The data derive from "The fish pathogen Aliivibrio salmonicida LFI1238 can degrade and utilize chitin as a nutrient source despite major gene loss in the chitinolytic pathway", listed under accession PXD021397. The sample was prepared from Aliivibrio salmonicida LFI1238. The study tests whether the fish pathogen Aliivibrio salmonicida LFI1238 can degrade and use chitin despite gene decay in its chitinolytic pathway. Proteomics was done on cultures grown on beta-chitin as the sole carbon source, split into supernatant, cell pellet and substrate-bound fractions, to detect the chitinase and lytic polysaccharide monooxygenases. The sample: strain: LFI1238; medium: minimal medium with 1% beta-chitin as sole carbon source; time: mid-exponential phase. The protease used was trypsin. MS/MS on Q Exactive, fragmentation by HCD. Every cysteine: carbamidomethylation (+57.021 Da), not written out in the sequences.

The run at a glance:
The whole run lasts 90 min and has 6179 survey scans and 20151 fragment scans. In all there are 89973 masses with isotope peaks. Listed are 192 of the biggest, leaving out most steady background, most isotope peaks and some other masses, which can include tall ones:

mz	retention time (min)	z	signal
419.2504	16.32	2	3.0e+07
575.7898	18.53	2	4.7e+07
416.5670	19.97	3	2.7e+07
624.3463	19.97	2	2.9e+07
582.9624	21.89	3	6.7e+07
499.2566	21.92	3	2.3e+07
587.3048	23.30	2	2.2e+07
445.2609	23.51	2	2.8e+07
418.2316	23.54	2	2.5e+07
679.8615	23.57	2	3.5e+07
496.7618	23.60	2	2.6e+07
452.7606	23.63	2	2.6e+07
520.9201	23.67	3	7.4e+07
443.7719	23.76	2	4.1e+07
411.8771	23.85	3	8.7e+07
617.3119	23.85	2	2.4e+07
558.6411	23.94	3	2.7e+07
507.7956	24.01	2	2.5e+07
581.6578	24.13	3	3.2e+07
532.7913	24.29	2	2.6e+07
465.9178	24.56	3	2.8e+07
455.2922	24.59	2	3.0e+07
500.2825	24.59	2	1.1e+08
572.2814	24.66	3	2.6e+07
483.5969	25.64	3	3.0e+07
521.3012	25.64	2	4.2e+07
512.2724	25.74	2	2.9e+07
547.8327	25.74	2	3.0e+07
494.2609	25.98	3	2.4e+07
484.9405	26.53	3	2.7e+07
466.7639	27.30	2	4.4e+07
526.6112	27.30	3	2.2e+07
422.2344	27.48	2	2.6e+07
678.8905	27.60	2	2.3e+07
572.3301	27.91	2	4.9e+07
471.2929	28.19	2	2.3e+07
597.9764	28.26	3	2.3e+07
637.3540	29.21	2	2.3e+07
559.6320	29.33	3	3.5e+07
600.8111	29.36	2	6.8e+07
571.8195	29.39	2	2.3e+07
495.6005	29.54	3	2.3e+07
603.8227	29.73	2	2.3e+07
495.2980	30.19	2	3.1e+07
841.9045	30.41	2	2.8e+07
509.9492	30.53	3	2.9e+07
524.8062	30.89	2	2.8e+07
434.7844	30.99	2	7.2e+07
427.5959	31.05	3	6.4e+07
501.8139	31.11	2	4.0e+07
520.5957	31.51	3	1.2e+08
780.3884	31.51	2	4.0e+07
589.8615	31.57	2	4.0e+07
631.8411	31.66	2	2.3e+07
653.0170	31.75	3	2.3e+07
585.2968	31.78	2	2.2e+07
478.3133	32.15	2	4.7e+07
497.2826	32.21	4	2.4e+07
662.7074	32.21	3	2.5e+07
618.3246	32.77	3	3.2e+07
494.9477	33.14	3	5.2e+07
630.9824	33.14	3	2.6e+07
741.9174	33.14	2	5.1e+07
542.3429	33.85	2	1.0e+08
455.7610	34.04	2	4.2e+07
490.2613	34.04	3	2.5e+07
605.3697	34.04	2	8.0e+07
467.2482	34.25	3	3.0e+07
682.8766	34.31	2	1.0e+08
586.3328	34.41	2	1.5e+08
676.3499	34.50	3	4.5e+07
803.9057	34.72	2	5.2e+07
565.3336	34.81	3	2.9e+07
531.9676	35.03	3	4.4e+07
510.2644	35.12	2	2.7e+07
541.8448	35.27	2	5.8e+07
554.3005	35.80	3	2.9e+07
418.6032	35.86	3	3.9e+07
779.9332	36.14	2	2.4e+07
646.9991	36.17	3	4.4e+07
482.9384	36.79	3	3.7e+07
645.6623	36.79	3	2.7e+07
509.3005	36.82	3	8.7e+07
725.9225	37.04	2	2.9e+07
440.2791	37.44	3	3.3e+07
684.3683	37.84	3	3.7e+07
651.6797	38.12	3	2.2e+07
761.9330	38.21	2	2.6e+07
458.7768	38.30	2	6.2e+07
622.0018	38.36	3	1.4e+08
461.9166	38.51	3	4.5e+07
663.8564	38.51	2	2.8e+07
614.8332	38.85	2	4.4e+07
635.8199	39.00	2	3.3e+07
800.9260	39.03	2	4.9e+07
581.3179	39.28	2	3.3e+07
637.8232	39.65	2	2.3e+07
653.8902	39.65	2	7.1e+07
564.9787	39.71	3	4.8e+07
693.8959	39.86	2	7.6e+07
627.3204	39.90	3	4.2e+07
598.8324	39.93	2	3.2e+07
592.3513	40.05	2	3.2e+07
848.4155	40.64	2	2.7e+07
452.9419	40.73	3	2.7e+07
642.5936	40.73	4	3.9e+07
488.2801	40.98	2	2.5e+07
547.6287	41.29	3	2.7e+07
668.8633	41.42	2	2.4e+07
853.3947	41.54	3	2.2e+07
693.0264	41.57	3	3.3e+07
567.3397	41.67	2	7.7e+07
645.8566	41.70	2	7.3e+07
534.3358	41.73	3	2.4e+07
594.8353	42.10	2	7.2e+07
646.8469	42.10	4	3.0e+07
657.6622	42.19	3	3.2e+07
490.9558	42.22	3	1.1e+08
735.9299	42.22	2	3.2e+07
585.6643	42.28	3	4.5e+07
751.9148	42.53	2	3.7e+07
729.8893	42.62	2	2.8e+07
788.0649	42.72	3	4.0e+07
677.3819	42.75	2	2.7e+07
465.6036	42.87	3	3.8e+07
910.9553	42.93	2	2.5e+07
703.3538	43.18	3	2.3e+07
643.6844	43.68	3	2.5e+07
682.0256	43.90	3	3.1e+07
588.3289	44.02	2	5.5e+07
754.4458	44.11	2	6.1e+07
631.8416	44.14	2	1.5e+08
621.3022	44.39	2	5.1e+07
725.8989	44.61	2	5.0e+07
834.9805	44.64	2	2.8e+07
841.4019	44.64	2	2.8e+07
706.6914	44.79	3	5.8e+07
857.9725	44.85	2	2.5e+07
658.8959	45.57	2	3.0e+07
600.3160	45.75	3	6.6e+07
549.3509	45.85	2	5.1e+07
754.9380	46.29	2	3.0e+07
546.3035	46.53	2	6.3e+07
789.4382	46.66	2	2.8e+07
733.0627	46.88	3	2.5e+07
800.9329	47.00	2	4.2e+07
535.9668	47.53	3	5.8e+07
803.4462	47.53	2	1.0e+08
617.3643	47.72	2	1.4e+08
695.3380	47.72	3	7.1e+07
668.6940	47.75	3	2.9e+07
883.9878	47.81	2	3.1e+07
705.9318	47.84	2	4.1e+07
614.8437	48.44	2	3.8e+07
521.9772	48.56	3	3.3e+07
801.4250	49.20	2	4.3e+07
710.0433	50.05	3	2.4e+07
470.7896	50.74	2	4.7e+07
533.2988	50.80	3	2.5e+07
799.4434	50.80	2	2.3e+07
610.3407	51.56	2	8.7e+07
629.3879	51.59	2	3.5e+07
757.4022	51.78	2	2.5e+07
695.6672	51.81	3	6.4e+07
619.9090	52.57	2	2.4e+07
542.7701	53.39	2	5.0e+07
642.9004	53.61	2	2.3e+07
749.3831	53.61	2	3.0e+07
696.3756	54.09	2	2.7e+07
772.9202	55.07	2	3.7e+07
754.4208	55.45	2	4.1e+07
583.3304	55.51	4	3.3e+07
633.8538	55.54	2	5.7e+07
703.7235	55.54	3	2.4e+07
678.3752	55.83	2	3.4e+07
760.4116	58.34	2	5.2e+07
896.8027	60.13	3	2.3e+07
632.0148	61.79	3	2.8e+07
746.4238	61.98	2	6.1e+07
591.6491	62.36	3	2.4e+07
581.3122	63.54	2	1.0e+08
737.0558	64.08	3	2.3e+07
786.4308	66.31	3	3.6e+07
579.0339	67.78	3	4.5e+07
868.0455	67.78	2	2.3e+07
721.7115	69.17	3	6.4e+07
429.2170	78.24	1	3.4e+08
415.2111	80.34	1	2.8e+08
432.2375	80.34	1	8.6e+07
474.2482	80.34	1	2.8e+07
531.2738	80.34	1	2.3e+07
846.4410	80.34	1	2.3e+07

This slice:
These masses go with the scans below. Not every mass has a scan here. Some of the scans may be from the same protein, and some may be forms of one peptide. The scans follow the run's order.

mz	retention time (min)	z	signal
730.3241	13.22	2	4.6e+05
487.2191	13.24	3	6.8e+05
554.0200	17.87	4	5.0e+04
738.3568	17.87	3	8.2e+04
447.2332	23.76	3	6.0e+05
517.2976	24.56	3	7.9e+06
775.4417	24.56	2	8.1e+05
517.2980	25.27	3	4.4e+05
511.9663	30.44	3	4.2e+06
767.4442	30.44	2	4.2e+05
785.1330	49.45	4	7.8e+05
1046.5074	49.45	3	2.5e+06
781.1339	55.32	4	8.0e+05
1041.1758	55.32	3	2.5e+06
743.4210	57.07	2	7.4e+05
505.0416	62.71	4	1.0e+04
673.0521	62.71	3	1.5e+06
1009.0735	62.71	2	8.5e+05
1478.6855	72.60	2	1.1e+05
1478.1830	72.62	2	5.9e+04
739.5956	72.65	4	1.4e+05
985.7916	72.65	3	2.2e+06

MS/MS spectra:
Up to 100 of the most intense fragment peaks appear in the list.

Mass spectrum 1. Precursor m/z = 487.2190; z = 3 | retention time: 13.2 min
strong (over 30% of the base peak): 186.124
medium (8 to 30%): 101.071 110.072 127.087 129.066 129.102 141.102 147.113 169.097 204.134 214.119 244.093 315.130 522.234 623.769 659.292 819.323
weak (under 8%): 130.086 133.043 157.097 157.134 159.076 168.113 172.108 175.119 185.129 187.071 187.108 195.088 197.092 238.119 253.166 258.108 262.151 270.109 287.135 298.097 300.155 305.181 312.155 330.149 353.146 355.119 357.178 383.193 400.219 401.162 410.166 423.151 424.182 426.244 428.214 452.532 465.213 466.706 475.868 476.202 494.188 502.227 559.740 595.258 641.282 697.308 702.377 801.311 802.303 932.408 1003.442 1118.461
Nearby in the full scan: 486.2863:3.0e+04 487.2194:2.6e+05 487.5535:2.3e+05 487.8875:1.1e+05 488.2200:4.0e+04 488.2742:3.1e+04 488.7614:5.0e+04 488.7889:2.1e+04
Candidate: NVGADALCHGCTGK (confident, 99%)
Protein: Argininosuccinate synthase (argG, B6EMN8)
What each peak is: 101.07 internal GA-CO | 110.07 imm H | 129.07 internal GA | 129.10 y1-H2O+ | 130.09 y1-NH3+ | 133.04 imm C(cam) | 147.11 y1+ | 157.10 internal VG | 157.13 internal AL-CO | 159.08 internal TG | 185.13 internal AL | 186.12 a2+ | 187.07 internal AD | 187.11 y2-NH3+ | 195.09 internal HG | 197.09 b2-NH3+ | 204.13 y2+ | 214.12 b2+ | 244.09 internal GAD | 258.11 internal ADA | 298.10 internal CH | 300.16 internal DAL | 305.18 y3+ | 315.13 internal GADA | 330.15 y6++ | 355.12 internal CHG | 401.16 y7-H2O++ | 410.17 y7++ | 465.21 y4+ | 466.71 y8++ | 502.23 y9++ | 522.23 y5+ | 559.74 y10++ | 595.26 y11++ | 623.77 y12++ | 641.28 y6-H2O+ | 659.29 y6+ | 801.31 y7-H2O+ | 802.30 y7-NH3+ | 819.32 y7+ | 932.41 y8+ | 1003.44 y9+

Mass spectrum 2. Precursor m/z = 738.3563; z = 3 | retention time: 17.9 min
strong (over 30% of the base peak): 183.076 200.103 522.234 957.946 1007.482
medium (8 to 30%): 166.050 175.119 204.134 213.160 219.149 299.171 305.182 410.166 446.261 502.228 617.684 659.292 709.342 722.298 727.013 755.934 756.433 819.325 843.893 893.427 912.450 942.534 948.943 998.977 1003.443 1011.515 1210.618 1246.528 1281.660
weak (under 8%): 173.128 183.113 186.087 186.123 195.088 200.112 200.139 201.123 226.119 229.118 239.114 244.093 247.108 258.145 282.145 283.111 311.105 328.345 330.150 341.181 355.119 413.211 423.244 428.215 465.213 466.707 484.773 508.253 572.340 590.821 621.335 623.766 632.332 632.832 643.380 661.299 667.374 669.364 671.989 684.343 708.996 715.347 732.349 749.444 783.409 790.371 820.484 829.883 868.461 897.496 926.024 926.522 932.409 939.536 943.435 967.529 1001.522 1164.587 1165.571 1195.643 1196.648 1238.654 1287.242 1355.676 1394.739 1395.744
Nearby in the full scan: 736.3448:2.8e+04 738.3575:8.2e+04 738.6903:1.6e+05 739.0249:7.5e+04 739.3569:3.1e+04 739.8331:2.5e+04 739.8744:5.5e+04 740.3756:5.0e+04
Against scan 1, this peptide measures about 753.41 Da heavier. Recurring here: scan 1's y6++, y7+, y7++, y8+, y8++, y9+, y9++ and y12++. Moved by the same mass: that scan's b2+ to 967.53 (b9+ here).
Candidate: AQVEVARNVGADALCHGCTGK (confident, 99%)
Protein: Argininosuccinate synthase (argG, B6EMN8)
What each peak is: 183.08 b2-NH3+ | 186.12 y2-H2O+ | 195.09 internal HG | 200.10 b2+ | 201.12 internal VE-CO | 204.13 y2+ | 229.12 internal VE | 244.09 internal GAD | 282.15 b3-NH3+ | 299.17 b3+ | 305.18 y3+ | 330.15 y6++ | 355.12 internal CHG | 410.17 y7++ | 428.22 b4+ | 465.21 y4+ | 466.71 y8++ | 502.23 y9++ | 522.23 y5+ | 623.77 y12++ | 659.29 y6+ | 671.99 y19+++ | 732.35 precursor-H2O+++ | 819.33 y7+ | 843.89 y16++ | 868.46 b8+ | 893.43 y17++ | 932.41 y8+ | 939.54 a9+ | 948.94 y18-H2O++ | 957.95 y18++ | 967.53 b9+ | 998.98 y19-NH3++ | 1003.44 y9+ | 1007.48 y19++ | 1210.62 b12+ | 1246.53 y12+ | 1281.66 b13+ | 1394.74 b14+ | 1395.74 b14+ iso1
Probable co-eluting peptide: LVVYDKDAPAGTVK, charge 2, m/z 738.41; its peaks: 213.16 b2+ | 572.34 y6+ | 643.38 y7+ | 1001.52 y10+ | 1164.59 y11+

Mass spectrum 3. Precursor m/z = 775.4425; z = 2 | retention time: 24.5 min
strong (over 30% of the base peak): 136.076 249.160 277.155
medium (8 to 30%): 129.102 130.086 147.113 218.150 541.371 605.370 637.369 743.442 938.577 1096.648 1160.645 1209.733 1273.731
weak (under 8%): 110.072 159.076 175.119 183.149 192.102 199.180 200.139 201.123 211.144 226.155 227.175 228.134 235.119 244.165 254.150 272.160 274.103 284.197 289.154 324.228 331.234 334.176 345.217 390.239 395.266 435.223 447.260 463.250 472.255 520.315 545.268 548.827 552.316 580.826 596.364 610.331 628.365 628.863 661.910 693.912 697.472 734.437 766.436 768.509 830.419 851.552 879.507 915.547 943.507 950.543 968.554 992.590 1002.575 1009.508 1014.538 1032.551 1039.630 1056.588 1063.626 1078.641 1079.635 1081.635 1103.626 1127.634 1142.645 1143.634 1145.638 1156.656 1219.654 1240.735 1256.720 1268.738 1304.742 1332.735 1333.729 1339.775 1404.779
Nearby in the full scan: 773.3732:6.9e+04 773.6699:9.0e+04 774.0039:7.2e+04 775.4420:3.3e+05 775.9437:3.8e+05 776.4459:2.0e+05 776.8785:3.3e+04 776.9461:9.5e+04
Candidate: YLLGTSM[Oxidation]ARPIIAK (confident, 99%)
Protein: Argininosuccinate synthase (argG, B6EMN8)
What each peak is: 129.10 y1-H2O+ | 130.09 y1-NH3+ | 136.08 imm Y | 147.11 y1+ | 159.08 internal GT | 183.15 internal PI-CO | 199.18 internal LL-CO | 200.14 y2-H2O+ | 201.12 y2-NH3+ | 211.14 internal PI | 218.15 y2+ | 227.18 internal LL | 249.16 a2+ | 254.15 internal LGT-H2O | 272.16 internal LGT | 277.16 b2+ | 284.20 internal LLG | 324.23 internal PII | 331.23 y3+ | 390.24 b3+ | 395.27 internal PIIA | 447.26 b4+ | 520.32 y10-CH4SO++ | 541.37 y5+ | 548.83 y11-CH4SO++ | 552.32 y10++ | 580.83 y11++ | 605.37 y12-CH4SO++ | 610.33 b11++ | 628.37 y12-H2O++ | 628.86 y12-H2O++ iso1 | 637.37 y12++ | 661.91 y13-CH4SO++ | 693.91 y13++ | 697.47 y6+ | 743.44 precursor-CH4SO++ | 766.44 precursor-H2O++ | 768.51 y7+ | 851.55 y8-CH4SO+ | 915.55 y8+ | 938.58 y9-CH4SO+ | 1002.58 y9+ | 1009.51 b9+ | 1039.63 y10-CH4SO+ | 1096.65 y11-CH4SO+ | 1103.63 y10+ | 1142.65 y11-H2O+ | 1160.65 y11+ | 1209.73 y12-CH4SO+ | 1219.65 b11+ | 1268.74 b12-CH4SO+ | 1273.73 y12+ | 1304.74 a12+ | 1332.74 b12+ | 1333.73 b12+ iso1 | 1339.78 b13-CH4SO+

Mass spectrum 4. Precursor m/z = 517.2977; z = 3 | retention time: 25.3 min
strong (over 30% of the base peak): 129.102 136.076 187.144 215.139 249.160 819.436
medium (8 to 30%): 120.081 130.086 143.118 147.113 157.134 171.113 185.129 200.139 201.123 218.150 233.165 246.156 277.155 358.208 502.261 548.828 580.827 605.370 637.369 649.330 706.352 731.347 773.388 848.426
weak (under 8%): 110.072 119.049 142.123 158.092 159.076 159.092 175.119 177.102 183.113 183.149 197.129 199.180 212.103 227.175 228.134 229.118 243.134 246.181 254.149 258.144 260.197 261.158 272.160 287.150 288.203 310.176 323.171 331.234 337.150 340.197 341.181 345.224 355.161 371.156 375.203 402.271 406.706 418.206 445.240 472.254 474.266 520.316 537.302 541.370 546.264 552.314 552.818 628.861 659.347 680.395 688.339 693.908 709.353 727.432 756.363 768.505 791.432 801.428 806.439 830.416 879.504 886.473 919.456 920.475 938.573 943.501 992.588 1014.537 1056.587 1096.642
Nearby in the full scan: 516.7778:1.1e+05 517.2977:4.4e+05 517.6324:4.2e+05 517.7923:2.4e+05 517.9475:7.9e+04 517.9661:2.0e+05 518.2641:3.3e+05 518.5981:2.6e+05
The same neutral mass as scan 3, in a different charge state. Shared peaks include that scan's y2+, y3+, y5+, y7+, y10++, y11++, y12++ and y13++.
Candidate: YLLGTSM[Oxidation]ARPIIAK (confident, 99%)
Protein: Argininosuccinate synthase (argG, B6EMN8)
What each peak is: 129.10 y1-H2O+ | 130.09 y1-NH3+ | 136.08 imm Y | 147.11 y1+ | 200.14 y2-H2O+ | 201.12 y2-NH3+ | 218.15 y2+ | 249.16 a2+ | 277.16 b2+ | 331.23 y3+ | 520.32 y10-CH4SO++ | 541.37 y5+ | 548.83 y11-CH4SO++ | 552.31 y10++ | 552.82 y10++ iso1 | 580.83 y11++ | 605.37 y12-CH4SO++ | 628.86 y12-NH3++ | 637.37 y12++ | 693.91 y13++ | 768.51 y7+ | 938.57 y9-CH4SO+ | 1096.64 y11-CH4SO+
Probable co-eluting peptide: LASTWEGIR, charge 2, m/z 516.78; its peaks: 175.12 y1+ | 185.13 b2+ | 272.16 b3+ | 288.20 y2+ | 345.22 y3+ | 474.27 y4+ | 848.43 y7+ | 919.46 y8+

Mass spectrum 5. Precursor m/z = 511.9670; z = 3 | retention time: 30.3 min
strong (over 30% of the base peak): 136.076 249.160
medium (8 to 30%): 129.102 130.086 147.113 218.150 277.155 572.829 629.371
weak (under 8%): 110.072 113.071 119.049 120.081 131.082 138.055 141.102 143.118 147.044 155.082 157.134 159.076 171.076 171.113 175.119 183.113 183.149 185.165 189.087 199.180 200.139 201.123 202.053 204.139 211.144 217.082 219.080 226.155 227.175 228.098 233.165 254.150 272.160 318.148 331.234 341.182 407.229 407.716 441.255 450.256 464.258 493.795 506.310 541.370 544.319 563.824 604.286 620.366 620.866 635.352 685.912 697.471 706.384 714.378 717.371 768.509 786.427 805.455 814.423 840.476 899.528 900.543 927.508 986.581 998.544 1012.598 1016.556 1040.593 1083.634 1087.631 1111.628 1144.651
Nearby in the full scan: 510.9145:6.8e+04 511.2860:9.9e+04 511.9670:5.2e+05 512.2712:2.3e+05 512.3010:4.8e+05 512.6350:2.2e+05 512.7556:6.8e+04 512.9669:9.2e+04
Against scan 3, this peptide measures about 15.99 Da lighter. Recurring here: scan 3's b2+, y1+, y2+, y3+, y5+, y6+ and y7+. Shifted by that mass, divided by the ion's charge: scan 3's y9+ to 986.58, y10+ to 1087.63, y10++ to 544.32, y11+ to 1144.65, y11++ to 572.83.
Candidate: YLLGTSMARPIIAK (confident, 99%)
Protein: Argininosuccinate synthase (argG, B6EMN8)
What each peak is: 129.10 y1-H2O+ | 130.09 y1-NH3+ | 131.08 internal GT-CO | 136.08 imm Y | 143.12 internal LG-CO | 147.11 y1+ | 159.08 internal GT | 171.08 internal TS-H2O | 171.11 internal LG | 183.15 internal PI-CO | 189.09 internal TS | 199.18 internal LL-CO | 200.14 y2-H2O+ | 201.12 y2-NH3+ | 211.14 internal PI | 218.15 y2+ | 219.08 internal SM | 227.18 internal LL | 249.16 a2+ | 254.15 internal LGT-H2O | 272.16 internal LGT | 277.16 b2+ | 331.23 y3+ | 493.80 y9++ | 541.37 y5+ | 544.32 y10++ | 563.82 y11-H2O++ | 572.83 y11++ | 620.37 y12-H2O++ | 620.87 y12-H2O++ iso1 | 629.37 y12++ | 685.91 y13++ | 697.47 y6+ | 768.51 y7+ | 986.58 y9+ | 1087.63 y10+ | 1144.65 y11+

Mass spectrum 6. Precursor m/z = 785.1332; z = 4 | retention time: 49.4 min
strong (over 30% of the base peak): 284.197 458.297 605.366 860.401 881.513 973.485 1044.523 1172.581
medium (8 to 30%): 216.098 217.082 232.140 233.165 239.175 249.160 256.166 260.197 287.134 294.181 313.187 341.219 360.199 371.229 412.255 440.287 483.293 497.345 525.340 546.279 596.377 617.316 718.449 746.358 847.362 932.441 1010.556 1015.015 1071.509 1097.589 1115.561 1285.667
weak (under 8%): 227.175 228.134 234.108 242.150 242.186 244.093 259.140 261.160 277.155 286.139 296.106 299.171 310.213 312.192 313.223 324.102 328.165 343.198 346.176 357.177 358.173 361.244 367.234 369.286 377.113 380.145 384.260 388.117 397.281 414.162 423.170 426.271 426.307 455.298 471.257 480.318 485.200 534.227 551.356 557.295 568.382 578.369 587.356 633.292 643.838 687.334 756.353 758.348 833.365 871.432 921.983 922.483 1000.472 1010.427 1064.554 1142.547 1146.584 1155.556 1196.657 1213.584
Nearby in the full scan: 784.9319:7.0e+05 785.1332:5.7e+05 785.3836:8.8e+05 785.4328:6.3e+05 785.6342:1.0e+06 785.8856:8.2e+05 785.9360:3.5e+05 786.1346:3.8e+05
Candidate: AIASGASECYVADLKEEM[Oxidation]VSEYIFPTLK (confident, 99%)
Protein: Argininosuccinate synthase (argG, B6EMN8)
What each peak is: 216.10 internal ASG | 242.19 y2-H2O+ | 256.17 b3+ | 260.20 y2+ | 286.14 internal VAD | 287.13 internal ASGA | 294.18 y5-H2O++ | 312.19 internal PTL | 328.17 internal FPT-H2O | 343.20 b4+ | 346.18 internal FPT | 361.24 y3+ | 371.23 internal LKE | 377.11 internal SEC | 380.15 internal SEY | 423.17 internal CYV | 440.29 y4-H2O+ | 458.30 y4+ | 471.26 b6+ | 534.23 internal KEEM[Oxidation] | 587.36 y5-H2O+ | 605.37 y5+ | 687.33 b8+ | 718.45 y6+ | 847.36 b9+ | 881.51 y7+ | 921.98 y15++ | 922.48 y15++ iso1 | 932.44 y24+++ | 1010.43 b10+ | 1010.56 y8+ | 1015.02 y17++ | 1064.55 y18++ | 1097.59 y9+ | 1196.66 y10+
Probable co-eluting peptide: DSQLGQRLDQAAAELFSDFSR, charge 3, m/z 785.38; its peaks: 758.35 y6+ | 871.43 y7+ | 1000.47 y8+ | 1071.51 y9+ | 1142.55 y10+ | 1213.58 y11+

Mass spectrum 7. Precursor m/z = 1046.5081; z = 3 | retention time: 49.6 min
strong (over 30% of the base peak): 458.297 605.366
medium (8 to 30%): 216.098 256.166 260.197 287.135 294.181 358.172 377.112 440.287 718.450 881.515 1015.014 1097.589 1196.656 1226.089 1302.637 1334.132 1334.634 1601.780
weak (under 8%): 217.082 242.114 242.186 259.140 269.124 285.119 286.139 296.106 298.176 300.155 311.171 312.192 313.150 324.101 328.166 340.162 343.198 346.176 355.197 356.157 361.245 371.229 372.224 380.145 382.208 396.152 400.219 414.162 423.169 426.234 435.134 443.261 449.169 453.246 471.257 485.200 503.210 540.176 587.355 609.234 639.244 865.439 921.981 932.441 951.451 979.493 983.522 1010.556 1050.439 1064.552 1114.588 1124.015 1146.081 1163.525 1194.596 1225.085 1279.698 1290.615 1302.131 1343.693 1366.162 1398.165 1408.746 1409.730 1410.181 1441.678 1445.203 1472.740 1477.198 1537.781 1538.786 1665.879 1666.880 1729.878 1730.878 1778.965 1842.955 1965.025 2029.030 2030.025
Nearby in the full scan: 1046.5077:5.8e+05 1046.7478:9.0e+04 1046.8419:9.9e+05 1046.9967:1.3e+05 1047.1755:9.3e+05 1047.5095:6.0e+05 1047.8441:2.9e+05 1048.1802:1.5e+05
Same neutral mass as scan 6, in a different charge state and at about the same time. Recurring here: scan 6's y6+, y7+, y8+, y9+, y10+, y15++, y17++ and y18++.
Candidate: AIASGASECYVADLKEEM[Oxidation]VSEYIFPTLK (confident, 99%)
Protein: Argininosuccinate synthase (argG, B6EMN8)
What each peak is: 216.10 internal ASG | 217.08 internal SE | 242.19 y2-H2O+ | 256.17 b3+ | 260.20 y2+ | 286.14 internal VAD | 287.14 internal ASGA | 294.18 y5-H2O++ | 296.11 internal CY-CO | 300.16 internal ADL | 312.19 internal PTL | 324.10 internal CY | 328.17 internal FPT-H2O | 343.20 b4+ | 346.18 internal FPT | 361.25 y3+ | 371.23 internal LKE | 372.22 a5+ | 377.11 internal SEC | 380.15 internal SEY | 382.21 b5-H2O+ | 400.22 b5+ | 423.17 internal CYV | 440.29 y4-H2O+ | 443.26 a6+ | 453.25 b6-H2O+ | 458.30 y4+ | 471.26 b6+ | 540.18 internal SECY | 587.36 y5-H2O+ | 605.37 y5+ | 718.45 y6+ | 865.44 y14++ | 881.52 y7+ | 921.98 y15++ | 979.49 y16++ | 1010.56 y8+ | 1015.01 y17++ | 1064.55 y18++ | 1097.59 y9+ | 1146.08 y19++ | 1196.66 y10+ | 1226.09 y20++ | 1279.70 y11-CH4SO+ | 1290.62 y21++ | 1302.13 y22-CH4SO++ | 1302.64 y22-CH4SO++ iso1 | 1334.13 y22++ | 1334.63 y22++ iso1 | 1343.69 y11+ | 1366.16 y24-CH4SO++ | 1398.17 y24++ | 1408.75 y12-CH4SO+ | 1441.68 y25++ | 1445.20 y26-CH4SO++ | 1472.74 y12+ | 1477.20 y26++ | 1537.78 y13-CH4SO+ | 1538.79 y13-CH4SO+ iso1 | 1601.78 y13+ | 1665.88 y14-CH4SO+ | 1666.88 y14-CH4SO+ iso1 | 1729.88 y14+ | 1730.88 y14+ iso1 | 1778.97 y15-CH4SO+ | 1842.96 y15+ | 1965.03 y17-CH4SO+ | 2029.03 y17+ | 2030.03 y17+ iso1

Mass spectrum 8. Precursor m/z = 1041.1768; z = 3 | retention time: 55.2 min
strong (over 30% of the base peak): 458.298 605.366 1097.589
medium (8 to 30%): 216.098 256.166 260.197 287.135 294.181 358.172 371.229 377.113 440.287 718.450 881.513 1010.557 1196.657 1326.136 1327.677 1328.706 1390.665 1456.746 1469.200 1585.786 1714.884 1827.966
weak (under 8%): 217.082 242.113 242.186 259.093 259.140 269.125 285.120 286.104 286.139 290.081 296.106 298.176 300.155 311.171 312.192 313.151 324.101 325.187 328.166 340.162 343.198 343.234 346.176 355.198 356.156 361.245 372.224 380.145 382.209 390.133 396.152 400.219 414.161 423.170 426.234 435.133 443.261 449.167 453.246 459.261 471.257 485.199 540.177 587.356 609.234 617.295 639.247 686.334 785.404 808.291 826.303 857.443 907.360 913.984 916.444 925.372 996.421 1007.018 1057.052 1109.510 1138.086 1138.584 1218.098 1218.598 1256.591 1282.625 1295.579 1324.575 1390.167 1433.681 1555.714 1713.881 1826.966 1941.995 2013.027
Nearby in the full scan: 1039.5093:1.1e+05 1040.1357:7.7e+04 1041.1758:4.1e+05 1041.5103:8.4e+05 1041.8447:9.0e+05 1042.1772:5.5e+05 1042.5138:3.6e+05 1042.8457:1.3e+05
Compared with scan 7, the neutral mass is about 15.99 Da lighter. Shared peaks include scan 7's y3+, y4+, y5+, y6+, y7+, y8+, y9+ and y10+. Shifted by that mass, divided by the ion's charge: that scan's y12+ to 1456.75, y13+ to 1585.79, y14+ to 1713.88, y14++ to 857.44, y15+ to 1826.97.
Candidate: AIASGASECYVADLKEEMVSEYIFPTLK (confident, 99%)
Protein: Argininosuccinate synthase (argG, B6EMN8)
What each peak is: 216.10 internal ASG | 217.08 internal SE | 242.19 y2-H2O+ | 256.17 b3+ | 259.09 internal EE | 260.20 y2+ | 286.14 internal VAD | 287.14 internal ASGA | 290.08 internal EC | 294.18 y5-H2O++ | 296.11 internal CY-CO | 300.16 internal ADL | 312.19 internal PTL | 324.10 internal CY | 325.19 b4-H2O+ | 328.17 internal FPT-H2O | 343.20 b4+ | 343.23 y3-H2O+ | 346.18 internal FPT | 361.25 y3+ | 371.23 internal LKE | 372.22 a5+ | 377.11 internal SEC | 380.15 internal SEY | 382.21 b5-H2O+ | 390.13 internal EEM | 400.22 b5+ | 423.17 internal CYV | 440.29 y4-H2O+ | 443.26 a6+ | 453.25 b6-H2O+ | 458.30 y4+ | 459.26 internal IFPT | 471.26 b6+ | 540.18 internal SECY | 587.36 y5-H2O+ | 605.37 y5+ | 718.45 y6+ | 857.44 y14++ | 881.51 y7+ | 913.98 y15++ | 1007.02 y17++ | 1010.56 y8+ | 1097.59 y9+ | 1138.09 y19++ | 1138.58 y19++ iso1 | 1196.66 y10+ | 1218.10 y20++ | 1218.60 y20++ iso1 | 1282.63 y21++ | 1326.14 y22++ | 1390.17 y24++ | 1390.67 y24++ iso1 | 1433.68 y25++ | 1456.75 y12+ | 1469.20 y26++ | 1585.79 y13+ | 1713.88 y14+ | 1714.88 y14+ iso1 | 1826.97 y15+ | 1827.97 y15+ iso1 | 1942.00 y16+ | 2013.03 y17+

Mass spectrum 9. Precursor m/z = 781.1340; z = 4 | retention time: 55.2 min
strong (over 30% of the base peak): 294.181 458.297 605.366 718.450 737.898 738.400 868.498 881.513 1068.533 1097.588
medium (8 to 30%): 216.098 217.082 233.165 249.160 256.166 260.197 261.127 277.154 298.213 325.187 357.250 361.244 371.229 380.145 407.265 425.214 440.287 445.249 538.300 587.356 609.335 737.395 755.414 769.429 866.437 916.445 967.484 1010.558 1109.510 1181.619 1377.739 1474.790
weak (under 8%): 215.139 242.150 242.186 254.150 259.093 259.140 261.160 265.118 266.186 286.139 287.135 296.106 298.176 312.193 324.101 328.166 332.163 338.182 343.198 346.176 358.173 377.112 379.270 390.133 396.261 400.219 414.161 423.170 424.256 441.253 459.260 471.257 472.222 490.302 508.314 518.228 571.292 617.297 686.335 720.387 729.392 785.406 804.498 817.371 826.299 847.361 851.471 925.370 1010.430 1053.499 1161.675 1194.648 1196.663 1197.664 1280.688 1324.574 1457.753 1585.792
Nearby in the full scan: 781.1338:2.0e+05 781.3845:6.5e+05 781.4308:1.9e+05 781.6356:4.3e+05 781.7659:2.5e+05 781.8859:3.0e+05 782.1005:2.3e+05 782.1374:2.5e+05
The same neutral mass as scan 8, in a different charge state and at about the same time. Shared peaks include that scan's y4+, y5+, y6+, y7+, y8+, y9+, y10+ and y13+.
Candidate: AIASGASECYVADLKEEMVSEYIFPTLK (confident, 99%)
Protein: Argininosuccinate synthase (argG, B6EMN8)
What each peak is: 216.10 internal ASG | 242.19 y2-H2O+ | 256.17 b3+ | 260.20 y2+ | 286.14 internal VAD | 287.14 internal ASGA | 294.18 y5-H2O++ | 312.19 internal PTL | 325.19 b4-H2O+ | 328.17 internal FPT-H2O | 343.20 b4+ | 346.18 internal FPT | 361.24 y3+ | 371.23 internal LKE | 377.11 internal SEC | 380.15 internal SEY | 390.13 internal EEM | 400.22 b5+ | 423.17 internal CYV | 440.29 y4-H2O+ | 458.30 y4+ | 459.26 internal IFPT | 471.26 b6+ | 518.23 internal KEEM | 587.36 y5-H2O+ | 605.37 y5+ | 718.45 y6+ | 847.36 b9+ | 881.51 y7+ | 1010.43 b10+ | 1010.56 y8+ | 1097.59 y9+ | 1196.66 y10+ | 1197.66 y10+ iso1 | 1585.79 y13+

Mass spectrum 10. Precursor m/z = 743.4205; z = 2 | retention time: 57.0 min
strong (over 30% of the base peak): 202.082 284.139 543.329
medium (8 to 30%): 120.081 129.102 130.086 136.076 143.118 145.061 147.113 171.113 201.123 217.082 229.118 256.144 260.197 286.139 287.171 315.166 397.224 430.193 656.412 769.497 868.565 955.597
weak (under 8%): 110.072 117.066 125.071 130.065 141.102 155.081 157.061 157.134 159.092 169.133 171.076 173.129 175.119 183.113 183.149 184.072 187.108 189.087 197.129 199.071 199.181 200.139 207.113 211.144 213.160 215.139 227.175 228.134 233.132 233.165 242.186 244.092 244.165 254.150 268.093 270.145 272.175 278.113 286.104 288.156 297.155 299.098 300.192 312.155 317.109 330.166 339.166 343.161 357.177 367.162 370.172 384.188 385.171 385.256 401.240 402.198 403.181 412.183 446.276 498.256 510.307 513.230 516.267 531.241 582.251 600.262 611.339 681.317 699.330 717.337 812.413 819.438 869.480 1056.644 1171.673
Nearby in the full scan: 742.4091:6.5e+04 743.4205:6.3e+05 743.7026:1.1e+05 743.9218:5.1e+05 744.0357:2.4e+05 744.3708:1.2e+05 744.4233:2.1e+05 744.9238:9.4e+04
Candidate: SGGLDTSVIIPWLK (confident, 99%)
Protein: Argininosuccinate synthase (argG, B6EMN8)
What each peak is: 117.07 a2+ | 129.10 y1-H2O+ | 130.09 y1-NH3+ | 143.12 internal GL-CO | 145.06 b2+ | 147.11 y1+ | 159.09 imm W | 171.08 internal TS-H2O | 171.11 internal GL | 183.15 internal IP-CO | 184.07 b3-H2O+ | 187.11 internal SV | 189.09 internal TS | 199.07 internal DT-H2O | 199.18 internal II-CO | 201.12 internal LD-CO | 202.08 b3+ | 211.14 internal IP | 213.16 internal VI | 217.08 internal DT | 227.18 internal II | 228.13 internal GGL | 229.12 internal LD | 242.19 y2-H2O+ | 256.14 internal PW-CO | 260.20 y2+ | 270.15 internal TSV-H2O | 284.14 internal PW | 286.14 internal GLD | 287.17 a4+ | 288.16 internal TSV | 297.16 b4-H2O+ | 300.19 internal SVI | 312.16 internal LDT-H2O | 315.17 b4+ | 330.17 internal LDT | 343.16 internal GGLD | 397.22 internal IPW | 401.24 internal TSVI | 402.20 a5+ | 403.18 internal DTSV | 412.18 b5-H2O+ | 430.19 b5+ | 446.28 y3+ | 510.31 internal IIPW | 513.23 b6-H2O+ | 531.24 b6+ | 543.33 y4+ | 600.26 b7-H2O+ | 656.41 y5+ | 699.33 b8-H2O+ | 717.34 b8+ | 769.50 y6+ | 812.41 b9-H2O+ | 868.57 y7+ | 955.60 y8+ | 1056.64 y9+ | 1171.67 y10+

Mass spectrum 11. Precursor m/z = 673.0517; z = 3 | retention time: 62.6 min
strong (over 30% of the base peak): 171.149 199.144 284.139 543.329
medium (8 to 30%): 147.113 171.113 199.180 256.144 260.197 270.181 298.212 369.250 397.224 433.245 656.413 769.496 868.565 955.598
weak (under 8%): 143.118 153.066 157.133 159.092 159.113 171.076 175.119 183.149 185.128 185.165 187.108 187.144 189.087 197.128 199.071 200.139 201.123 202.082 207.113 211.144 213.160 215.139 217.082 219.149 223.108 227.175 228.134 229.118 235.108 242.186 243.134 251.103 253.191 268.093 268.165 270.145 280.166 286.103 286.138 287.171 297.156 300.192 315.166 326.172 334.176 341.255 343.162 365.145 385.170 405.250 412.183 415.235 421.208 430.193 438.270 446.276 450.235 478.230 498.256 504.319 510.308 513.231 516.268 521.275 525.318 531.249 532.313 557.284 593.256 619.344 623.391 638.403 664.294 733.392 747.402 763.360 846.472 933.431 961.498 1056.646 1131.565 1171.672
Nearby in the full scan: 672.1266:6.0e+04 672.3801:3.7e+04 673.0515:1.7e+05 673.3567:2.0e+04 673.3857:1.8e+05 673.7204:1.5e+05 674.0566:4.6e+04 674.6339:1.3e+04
Relative to scan 10, this peptide measures about 531.31 Da heavier. Shared peaks include scan 10's y3+, y4+, y5+, y6+, y7+, y8+, y9+ and y10+. Shifted by that mass: scan 10's b3+ to 733.39 (b8+ here), b4+ to 846.47 (b9+ here), b5+ to 961.50 (b10+ here).
Candidate: VVVAYSGGLDTSVIIPWLK (confident, 99%)
Protein: Argininosuccinate synthase (argG, B6EMN8)
What each peak is: 143.12 internal VA-CO | 147.11 y1+ | 159.09 imm W | 159.11 internal SV-CO | 171.08 internal TS-H2O | 171.11 internal VA | 171.15 a2+ | 183.15 internal IP-CO | 185.17 internal VI-CO | 187.11 internal SV | 189.09 internal TS | 199.07 internal DT-H2O | 199.14 b2+ | 199.18 internal II-CO | 201.12 internal LD-CO | 202.08 internal SGG | 207.11 internal AY-CO | 211.14 internal IP | 213.16 internal VI | 217.08 internal DT | 223.11 internal YS-CO | 227.18 internal II | 228.13 internal GGL | 229.12 internal LD | 235.11 internal AY | 242.19 y2-H2O+ | 251.10 internal YS | 256.14 internal PW-CO | 260.20 y2+ | 270.18 internal VVA | 284.14 internal PW | 286.14 internal GLD | 298.21 b3+ | 300.19 internal SVI | 315.17 internal SGGL | 334.18 internal VAY | 341.26 a4+ | 343.16 internal GGLD | 365.15 internal YSGG | 369.25 b4+ | 397.22 internal IPW | 421.21 internal VAYS | 433.25 internal VVAY | 446.28 y3+ | 504.32 a5+ | 510.31 internal IIPW | 525.32 y4-H2O+ | 532.31 b5+ | 543.33 y4+ | 619.34 b6+ | 656.41 y5+ | 733.39 b8+ | 769.50 y6+ | 846.47 b9+ | 868.57 y7+ | 955.60 y8+ | 961.50 b10+ | 1056.65 y9+ | 1131.57 b12-H2O+ | 1171.67 y10+

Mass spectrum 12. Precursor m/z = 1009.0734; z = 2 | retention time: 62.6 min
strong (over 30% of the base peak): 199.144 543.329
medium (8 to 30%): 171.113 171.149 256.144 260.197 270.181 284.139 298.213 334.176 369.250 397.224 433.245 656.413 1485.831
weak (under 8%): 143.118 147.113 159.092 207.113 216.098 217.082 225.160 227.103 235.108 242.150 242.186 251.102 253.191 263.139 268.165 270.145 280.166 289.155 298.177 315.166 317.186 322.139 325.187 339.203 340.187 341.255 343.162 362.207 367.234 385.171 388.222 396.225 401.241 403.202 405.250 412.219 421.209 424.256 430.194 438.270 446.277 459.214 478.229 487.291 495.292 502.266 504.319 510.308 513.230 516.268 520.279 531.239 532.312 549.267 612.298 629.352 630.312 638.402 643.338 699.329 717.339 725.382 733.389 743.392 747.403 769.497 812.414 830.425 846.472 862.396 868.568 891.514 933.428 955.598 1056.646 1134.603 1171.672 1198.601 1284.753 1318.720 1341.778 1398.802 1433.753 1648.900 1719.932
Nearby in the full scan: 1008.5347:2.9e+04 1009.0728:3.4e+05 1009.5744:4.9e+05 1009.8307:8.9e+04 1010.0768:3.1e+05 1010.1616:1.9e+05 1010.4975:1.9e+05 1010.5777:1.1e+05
Same neutral mass as scan 11, at another charge and at about the same time. Shared peaks include that scan's y3+, y4+, y5+, y6+, y7+, y8+, y9+ and y10+.
Candidate: VVVAYSGGLDTSVIIPWLK (confident, 99%)
Protein: Argininosuccinate synthase (argG, B6EMN8)
What each peak is: 147.11 y1+ | 159.09 imm W | 171.15 a2+ | 199.14 b2+ | 207.11 internal AY-CO | 217.08 internal DT | 235.11 internal AY | 242.19 y2-H2O+ | 251.10 internal YS | 256.14 internal PW-CO | 260.20 y2+ | 270.18 internal VVA | 284.14 internal PW | 298.21 b3+ | 315.17 internal SGGL | 322.14 internal AYS | 334.18 internal VAY | 341.26 a4+ | 343.16 internal GGLD | 369.25 b4+ | 397.22 internal IPW | 401.24 internal TSVI | 421.21 internal VAYS | 433.25 internal VVAY | 446.28 y3+ | 504.32 a5+ | 510.31 internal IIPW | 532.31 b5+ | 543.33 y4+ | 656.41 y5+ | 733.39 b8+ | 769.50 y6+ | 846.47 b9+ | 868.57 y7+ | 955.60 y8+ | 1056.65 y9+ | 1171.67 y10+ | 1284.75 y11+ | 1341.78 y12+ | 1398.80 y13+ | 1485.83 y14+ | 1648.90 y15+ | 1719.93 y16+
Probable co-eluting peptide: GIATSLTGDM[Oxidation]PEIEVDAINEALQALHM[Oxidation]R, charge 3, m/z 1009.83; its peaks: 171.11 b2+ | 242.15 b3+ | 459.21 y3+ | 643.34 y5+ | 1198.60 y10+

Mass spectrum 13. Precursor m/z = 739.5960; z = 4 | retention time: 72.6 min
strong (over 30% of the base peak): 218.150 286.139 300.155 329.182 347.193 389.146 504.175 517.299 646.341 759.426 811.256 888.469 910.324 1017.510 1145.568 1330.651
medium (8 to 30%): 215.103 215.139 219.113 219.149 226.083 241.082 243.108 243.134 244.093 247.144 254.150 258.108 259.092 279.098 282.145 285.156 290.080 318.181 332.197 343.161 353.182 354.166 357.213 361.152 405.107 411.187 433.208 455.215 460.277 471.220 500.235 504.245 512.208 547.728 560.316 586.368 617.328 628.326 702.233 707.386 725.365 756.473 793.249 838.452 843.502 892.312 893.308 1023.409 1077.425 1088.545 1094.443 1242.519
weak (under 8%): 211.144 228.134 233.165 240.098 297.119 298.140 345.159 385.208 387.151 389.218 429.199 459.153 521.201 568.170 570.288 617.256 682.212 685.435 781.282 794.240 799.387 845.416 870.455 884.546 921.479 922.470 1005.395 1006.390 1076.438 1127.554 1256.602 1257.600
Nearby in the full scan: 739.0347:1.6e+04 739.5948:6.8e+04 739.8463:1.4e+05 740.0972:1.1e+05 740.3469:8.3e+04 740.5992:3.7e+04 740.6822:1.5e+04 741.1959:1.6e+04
Candidate: ENYDCEVIAFVADVGQGAEELEGIEAK (confident, 99%)
Protein: Argininosuccinate synthase (argG, B6EMN8)
What each peak is: 215.10 internal DV | 215.14 internal EL-CO | 218.15 y2+ | 219.11 internal AF | 219.15 internal FV-CO | 226.08 b2-H2O+ | 240.10 internal GAE-H2O | 241.08 internal EE-H2O | 243.11 internal GQG | 243.13 internal EL | 244.09 b2+ | 247.14 internal FV | 258.11 internal GAE | 259.09 internal EE | 279.10 internal YD | 282.15 internal LEG-H2O | 285.16 internal VGQ | 286.14 internal VAD | 290.08 internal CE | 300.16 internal LEG | 318.18 internal AFV | 329.18 y3-H2O+ | 332.20 internal IAF | 343.16 internal ADVG | 347.19 y3+ | 385.21 internal VADV | 387.15 internal GAEE | 389.15 b3-H2O+ | 389.22 internal AFVA | 405.11 internal DCE | 429.20 internal ELEG | 433.21 internal FVAD | 460.28 y4+ | 504.18 b4-H2O+ | 517.30 y5+ | 568.17 internal YDCE | 628.33 y6-H2O+ | 646.34 y6+ | 682.21 b5+ | 759.43 y7+ | 793.25 b6-H2O+ | 799.39 y16-H2O++ | 811.26 b6+ | 870.46 y8-H2O+ | 888.47 y8+ | 892.31 b7-H2O+ | 910.32 b7+ | 1005.40 b8-H2O+ | 1006.39 b8-NH3+ | 1017.51 y9+ | 1023.41 b8+ | 1076.44 b9-H2O+ | 1077.43 b9-NH3+ | 1088.55 y10+ | 1094.44 b9+ | 1127.55 y11-H2O+ | 1145.57 y11+ | 1256.60 y12-NH3+ | 1257.60 y12-NH3+ iso1 | 1330.65 y13+

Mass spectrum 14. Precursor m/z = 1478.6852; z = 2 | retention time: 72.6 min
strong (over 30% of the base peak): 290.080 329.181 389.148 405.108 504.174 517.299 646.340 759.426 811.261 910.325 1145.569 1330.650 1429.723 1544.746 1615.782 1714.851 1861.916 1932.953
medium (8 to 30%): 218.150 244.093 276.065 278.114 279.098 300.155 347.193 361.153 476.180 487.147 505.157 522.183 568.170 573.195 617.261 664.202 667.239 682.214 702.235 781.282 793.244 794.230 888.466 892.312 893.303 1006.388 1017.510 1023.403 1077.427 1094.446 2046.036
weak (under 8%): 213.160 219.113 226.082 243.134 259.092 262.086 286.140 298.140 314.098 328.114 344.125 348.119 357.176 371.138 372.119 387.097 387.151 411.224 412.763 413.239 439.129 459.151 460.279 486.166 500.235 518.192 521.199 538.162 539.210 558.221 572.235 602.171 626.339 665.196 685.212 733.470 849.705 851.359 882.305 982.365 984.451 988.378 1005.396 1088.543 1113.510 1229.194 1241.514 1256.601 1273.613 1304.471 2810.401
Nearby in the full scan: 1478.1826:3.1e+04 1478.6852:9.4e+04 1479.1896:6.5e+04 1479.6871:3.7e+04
Candidate: ENYDCEVIAFVADVGQGAEELEGIEAK selected as M+1 (confident, 99%)
Protein: Argininosuccinate synthase (argG, B6EMN8)
What each peak is: 213.16 internal VI | 218.15 y2+ | 219.11 internal AF | 226.08 b2-H2O+ | 243.13 internal EL | 244.09 b2+ | 259.09 internal EE | 262.09 internal CE-CO | 276.07 internal DC | 278.11 internal NY | 279.10 internal YD | 286.14 internal VAD | 290.08 internal CE | 300.16 internal LEG | 329.18 y3-H2O+ | 347.19 y3+ | 387.10 internal DCE-H2O | 387.15 internal GAEE | 389.15 b3-H2O+ | 405.11 internal DCE | 413.24 internal EVIA | 439.13 internal YDC | 460.28 y4+ | 504.17 b4-H2O+ | 505.16 b4-NH3+ | 517.30 y5+ | 522.18 b4+ | 568.17 internal YDCE | 646.34 y6+ | 664.20 b5-H2O+ | 682.21 b5+ | 759.43 y7+ | 793.24 b6-H2O+ | 794.23 b6-NH3+ | 811.26 b6+ | 888.47 y8+ | 892.31 b7-H2O+ | 893.30 b7-NH3+ | 910.33 b7+ | 1005.40 b8-H2O+ | 1006.39 b8-NH3+ | 1017.51 y9+ | 1023.40 b8+ | 1077.43 b9-NH3+ | 1088.54 y10+ | 1094.45 b9+ | 1145.57 y11+ | 1241.51 b10+ | 1256.60 y12-NH3+ | 1330.65 y13+ | 1429.72 y14+ | 1544.75 y15+ | 1615.78 y16+ | 1714.85 y17+ | 1861.92 y18+ | 1932.95 y19+ | 2046.04 y20+

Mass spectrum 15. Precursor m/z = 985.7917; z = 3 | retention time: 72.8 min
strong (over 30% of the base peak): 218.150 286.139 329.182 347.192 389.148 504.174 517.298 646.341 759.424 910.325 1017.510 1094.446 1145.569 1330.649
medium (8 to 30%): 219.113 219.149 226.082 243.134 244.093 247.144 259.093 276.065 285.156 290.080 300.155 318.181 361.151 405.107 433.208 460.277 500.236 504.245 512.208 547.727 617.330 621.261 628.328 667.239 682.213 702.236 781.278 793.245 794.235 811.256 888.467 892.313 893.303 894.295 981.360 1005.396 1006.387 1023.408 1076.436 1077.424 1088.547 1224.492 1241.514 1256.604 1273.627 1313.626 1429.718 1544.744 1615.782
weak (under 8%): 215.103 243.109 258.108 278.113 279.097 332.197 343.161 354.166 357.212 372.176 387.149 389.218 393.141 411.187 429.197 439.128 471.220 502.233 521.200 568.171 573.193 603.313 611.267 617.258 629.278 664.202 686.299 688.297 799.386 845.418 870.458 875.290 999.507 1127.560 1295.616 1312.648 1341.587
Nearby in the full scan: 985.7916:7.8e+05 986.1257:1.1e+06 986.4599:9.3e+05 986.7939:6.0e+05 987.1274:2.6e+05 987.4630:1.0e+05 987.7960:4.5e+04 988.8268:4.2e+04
The same neutral mass as scan 13, at another charge and at about the same time. The peaks in common include that scan's y5+, y6+, y7+, y8+, y9+, y10+, y11+ and y13+.
Candidate: ENYDCEVIAFVADVGQGAEELEGIEAK (confident, 99%)
Protein: Argininosuccinate synthase (argG, B6EMN8)
What each peak is: 215.10 internal DV | 218.15 y2+ | 219.11 internal AF | 219.15 internal FV-CO | 226.08 b2-H2O+ | 243.11 internal GQG | 243.13 internal EL | 244.09 b2+ | 247.14 internal FV | 258.11 internal GAE | 259.09 internal EE | 276.07 internal DC | 278.11 internal NY | 279.10 internal YD | 285.16 internal VGQ | 286.14 internal VAD | 290.08 internal CE | 300.16 internal LEG | 318.18 internal AFV | 329.18 y3-H2O+ | 332.20 internal IAF | 343.16 internal ADVG | 347.19 y3+ | 354.17 internal EEL-H2O | 372.18 internal EEL | 387.15 internal GAEE | 389.15 b3-H2O+ | 389.22 internal AFVA | 393.14 internal NYD | 405.11 internal DCE | 429.20 internal ELEG | 433.21 internal FVAD | 439.13 internal YDC | 460.28 y4+ | 502.23 internal CEVI | 504.17 b4-H2O+ | 517.30 y5+ | 568.17 internal YDCE | 628.33 y6-H2O+ | 646.34 y6+ | 664.20 b5-H2O+ | 682.21 b5+ | 759.42 y7+ | 793.25 b6-H2O+ | 794.24 b6-NH3+ | 799.39 y16-H2O++ | 811.26 b6+ | 870.46 y8-H2O+ | 888.47 y8+ | 892.31 b7-H2O+ | 893.30 b7-NH3+ | 910.33 b7+ | 999.51 y9-H2O+ | 1005.40 b8-H2O+ | 1006.39 b8-NH3+ | 1017.51 y9+ | 1023.41 b8+ | 1076.44 b9-H2O+ | 1077.42 b9-NH3+ | 1088.55 y10+ | 1094.45 b9+ | 1127.56 y11-H2O+ | 1145.57 y11+ | 1224.49 b10-NH3+ | 1241.51 b10+ | 1256.60 y12-NH3+ | 1273.63 y12+ | 1312.65 y13-H2O+ | 1313.63 y13-NH3+ | 1330.65 y13+ | 1429.72 y14+ | 1544.74 y15+ | 1615.78 y16+

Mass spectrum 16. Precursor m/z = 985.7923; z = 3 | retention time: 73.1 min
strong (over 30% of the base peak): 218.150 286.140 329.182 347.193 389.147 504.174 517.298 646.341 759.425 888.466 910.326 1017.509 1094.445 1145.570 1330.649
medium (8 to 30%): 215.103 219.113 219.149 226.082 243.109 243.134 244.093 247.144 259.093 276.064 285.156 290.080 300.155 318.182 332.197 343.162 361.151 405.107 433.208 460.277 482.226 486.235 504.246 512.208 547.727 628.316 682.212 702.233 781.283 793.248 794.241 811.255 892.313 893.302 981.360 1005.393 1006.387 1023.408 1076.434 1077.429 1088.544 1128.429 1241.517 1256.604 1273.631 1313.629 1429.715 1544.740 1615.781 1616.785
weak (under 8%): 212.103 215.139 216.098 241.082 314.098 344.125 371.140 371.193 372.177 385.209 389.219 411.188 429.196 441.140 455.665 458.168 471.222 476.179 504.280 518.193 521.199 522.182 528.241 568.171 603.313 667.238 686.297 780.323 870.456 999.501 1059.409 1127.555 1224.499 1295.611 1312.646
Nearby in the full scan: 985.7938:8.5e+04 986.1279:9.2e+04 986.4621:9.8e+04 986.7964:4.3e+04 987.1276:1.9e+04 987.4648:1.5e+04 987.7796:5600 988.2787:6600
Same neutral mass as scan 13, at another charge. Recurring here: scan 13's y5+, y6+, y7+, y8+, y9+, y10+, y11+ and y13+.
Candidate: ENYDCEVIAFVADVGQGAEELEGIEAK (confident, 99%)
Protein: Argininosuccinate synthase (argG, B6EMN8)
What each peak is: 215.10 internal DV | 215.14 internal EL-CO | 216.10 a2+ | 218.15 y2+ | 219.11 internal AF | 219.15 internal FV-CO | 226.08 b2-H2O+ | 241.08 internal EE-H2O | 243.11 internal GQG | 243.13 internal EL | 244.09 b2+ | 247.14 internal FV | 259.09 internal EE | 276.06 internal DC | 285.16 internal VGQ | 286.14 internal VAD | 290.08 internal CE | 300.16 internal LEG | 318.18 internal AFV | 329.18 y3-H2O+ | 332.20 internal IAF | 343.16 internal ADVG | 347.19 y3+ | 371.19 internal GIEA | 372.18 internal EEL | 385.21 internal VADV | 389.15 b3-H2O+ | 389.22 internal AFVA | 405.11 internal DCE | 429.20 internal ELEG | 433.21 internal FVAD | 460.28 y4+ | 504.17 b4-H2O+ | 517.30 y5+ | 522.18 b4+ | 568.17 internal YDCE | 628.32 y12-H2O++ | 646.34 y6+ | 682.21 b5+ | 759.43 y7+ | 793.25 b6-H2O+ | 811.26 b6+ | 870.46 y8-H2O+ | 888.47 y8+ | 892.31 b7-H2O+ | 893.30 b7-NH3+ | 910.33 b7+ | 999.50 y9-H2O+ | 1005.39 b8-H2O+ | 1006.39 b8-NH3+ | 1017.51 y9+ | 1023.41 b8+ | 1076.43 b9-H2O+ | 1077.43 b9-NH3+ | 1088.54 y10+ | 1094.45 b9+ | 1127.56 y11-H2O+ | 1145.57 y11+ | 1224.50 b10-NH3+ | 1241.52 b10+ | 1256.60 y12-NH3+ | 1273.63 y12+ | 1312.65 y13-H2O+ | 1313.63 y13-NH3+ | 1330.65 y13+ | 1429.72 y14+ | 1544.74 y15+ | 1615.78 y16+ | 1616.79 y16+ iso1

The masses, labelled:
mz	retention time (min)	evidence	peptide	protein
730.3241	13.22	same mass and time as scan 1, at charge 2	NVGADALCHGCTGK	argG
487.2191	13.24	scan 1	NVGADALCHGCTGK	argG
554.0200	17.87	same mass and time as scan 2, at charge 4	AQVEVARNVGADALCHGCTGK	argG
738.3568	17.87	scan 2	AQVEVARNVGADALCHGCTGK	argG
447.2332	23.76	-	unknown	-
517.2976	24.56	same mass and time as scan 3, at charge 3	YLLGTSM[Oxidation]ARPIIAK	argG
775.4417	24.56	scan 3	YLLGTSM[Oxidation]ARPIIAK	argG
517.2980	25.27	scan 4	YLLGTSM[Oxidation]ARPIIAK	argG
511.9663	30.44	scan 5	YLLGTSMARPIIAK	argG
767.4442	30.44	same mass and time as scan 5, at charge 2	YLLGTSMARPIIAK	argG
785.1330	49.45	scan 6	AIASGASECYVADLKEEM[Oxidation]VSEYIFPTLK	argG
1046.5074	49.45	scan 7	AIASGASECYVADLKEEM[Oxidation]VSEYIFPTLK	argG
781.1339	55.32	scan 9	AIASGASECYVADLKEEMVSEYIFPTLK	argG
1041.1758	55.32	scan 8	AIASGASECYVADLKEEMVSEYIFPTLK	argG
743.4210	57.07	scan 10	SGGLDTSVIIPWLK	argG
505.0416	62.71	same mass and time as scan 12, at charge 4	VVVAYSGGLDTSVIIPWLK	argG
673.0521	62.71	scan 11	VVVAYSGGLDTSVIIPWLK	argG
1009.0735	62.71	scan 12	VVVAYSGGLDTSVIIPWLK	argG
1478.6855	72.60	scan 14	ENYDCEVIAFVADVGQGAEELEGIEAK selected as M+1	argG
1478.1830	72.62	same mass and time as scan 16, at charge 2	ENYDCEVIAFVADVGQGAEELEGIEAK	argG
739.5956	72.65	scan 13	ENYDCEVIAFVADVGQGAEELEGIEAK	argG
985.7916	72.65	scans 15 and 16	ENYDCEVIAFVADVGQGAEELEGIEAK	argG

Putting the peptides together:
- Scans 1, 2, 3, 4, 5, 6, 7, 8, 9, 10, 11, 12, 13, 14, 15 and 16: 7 peptides of Argininosuccinate synthase (argG, B6EMN8). These scans cover residues 10-83 and 92-126 of its 403 residues.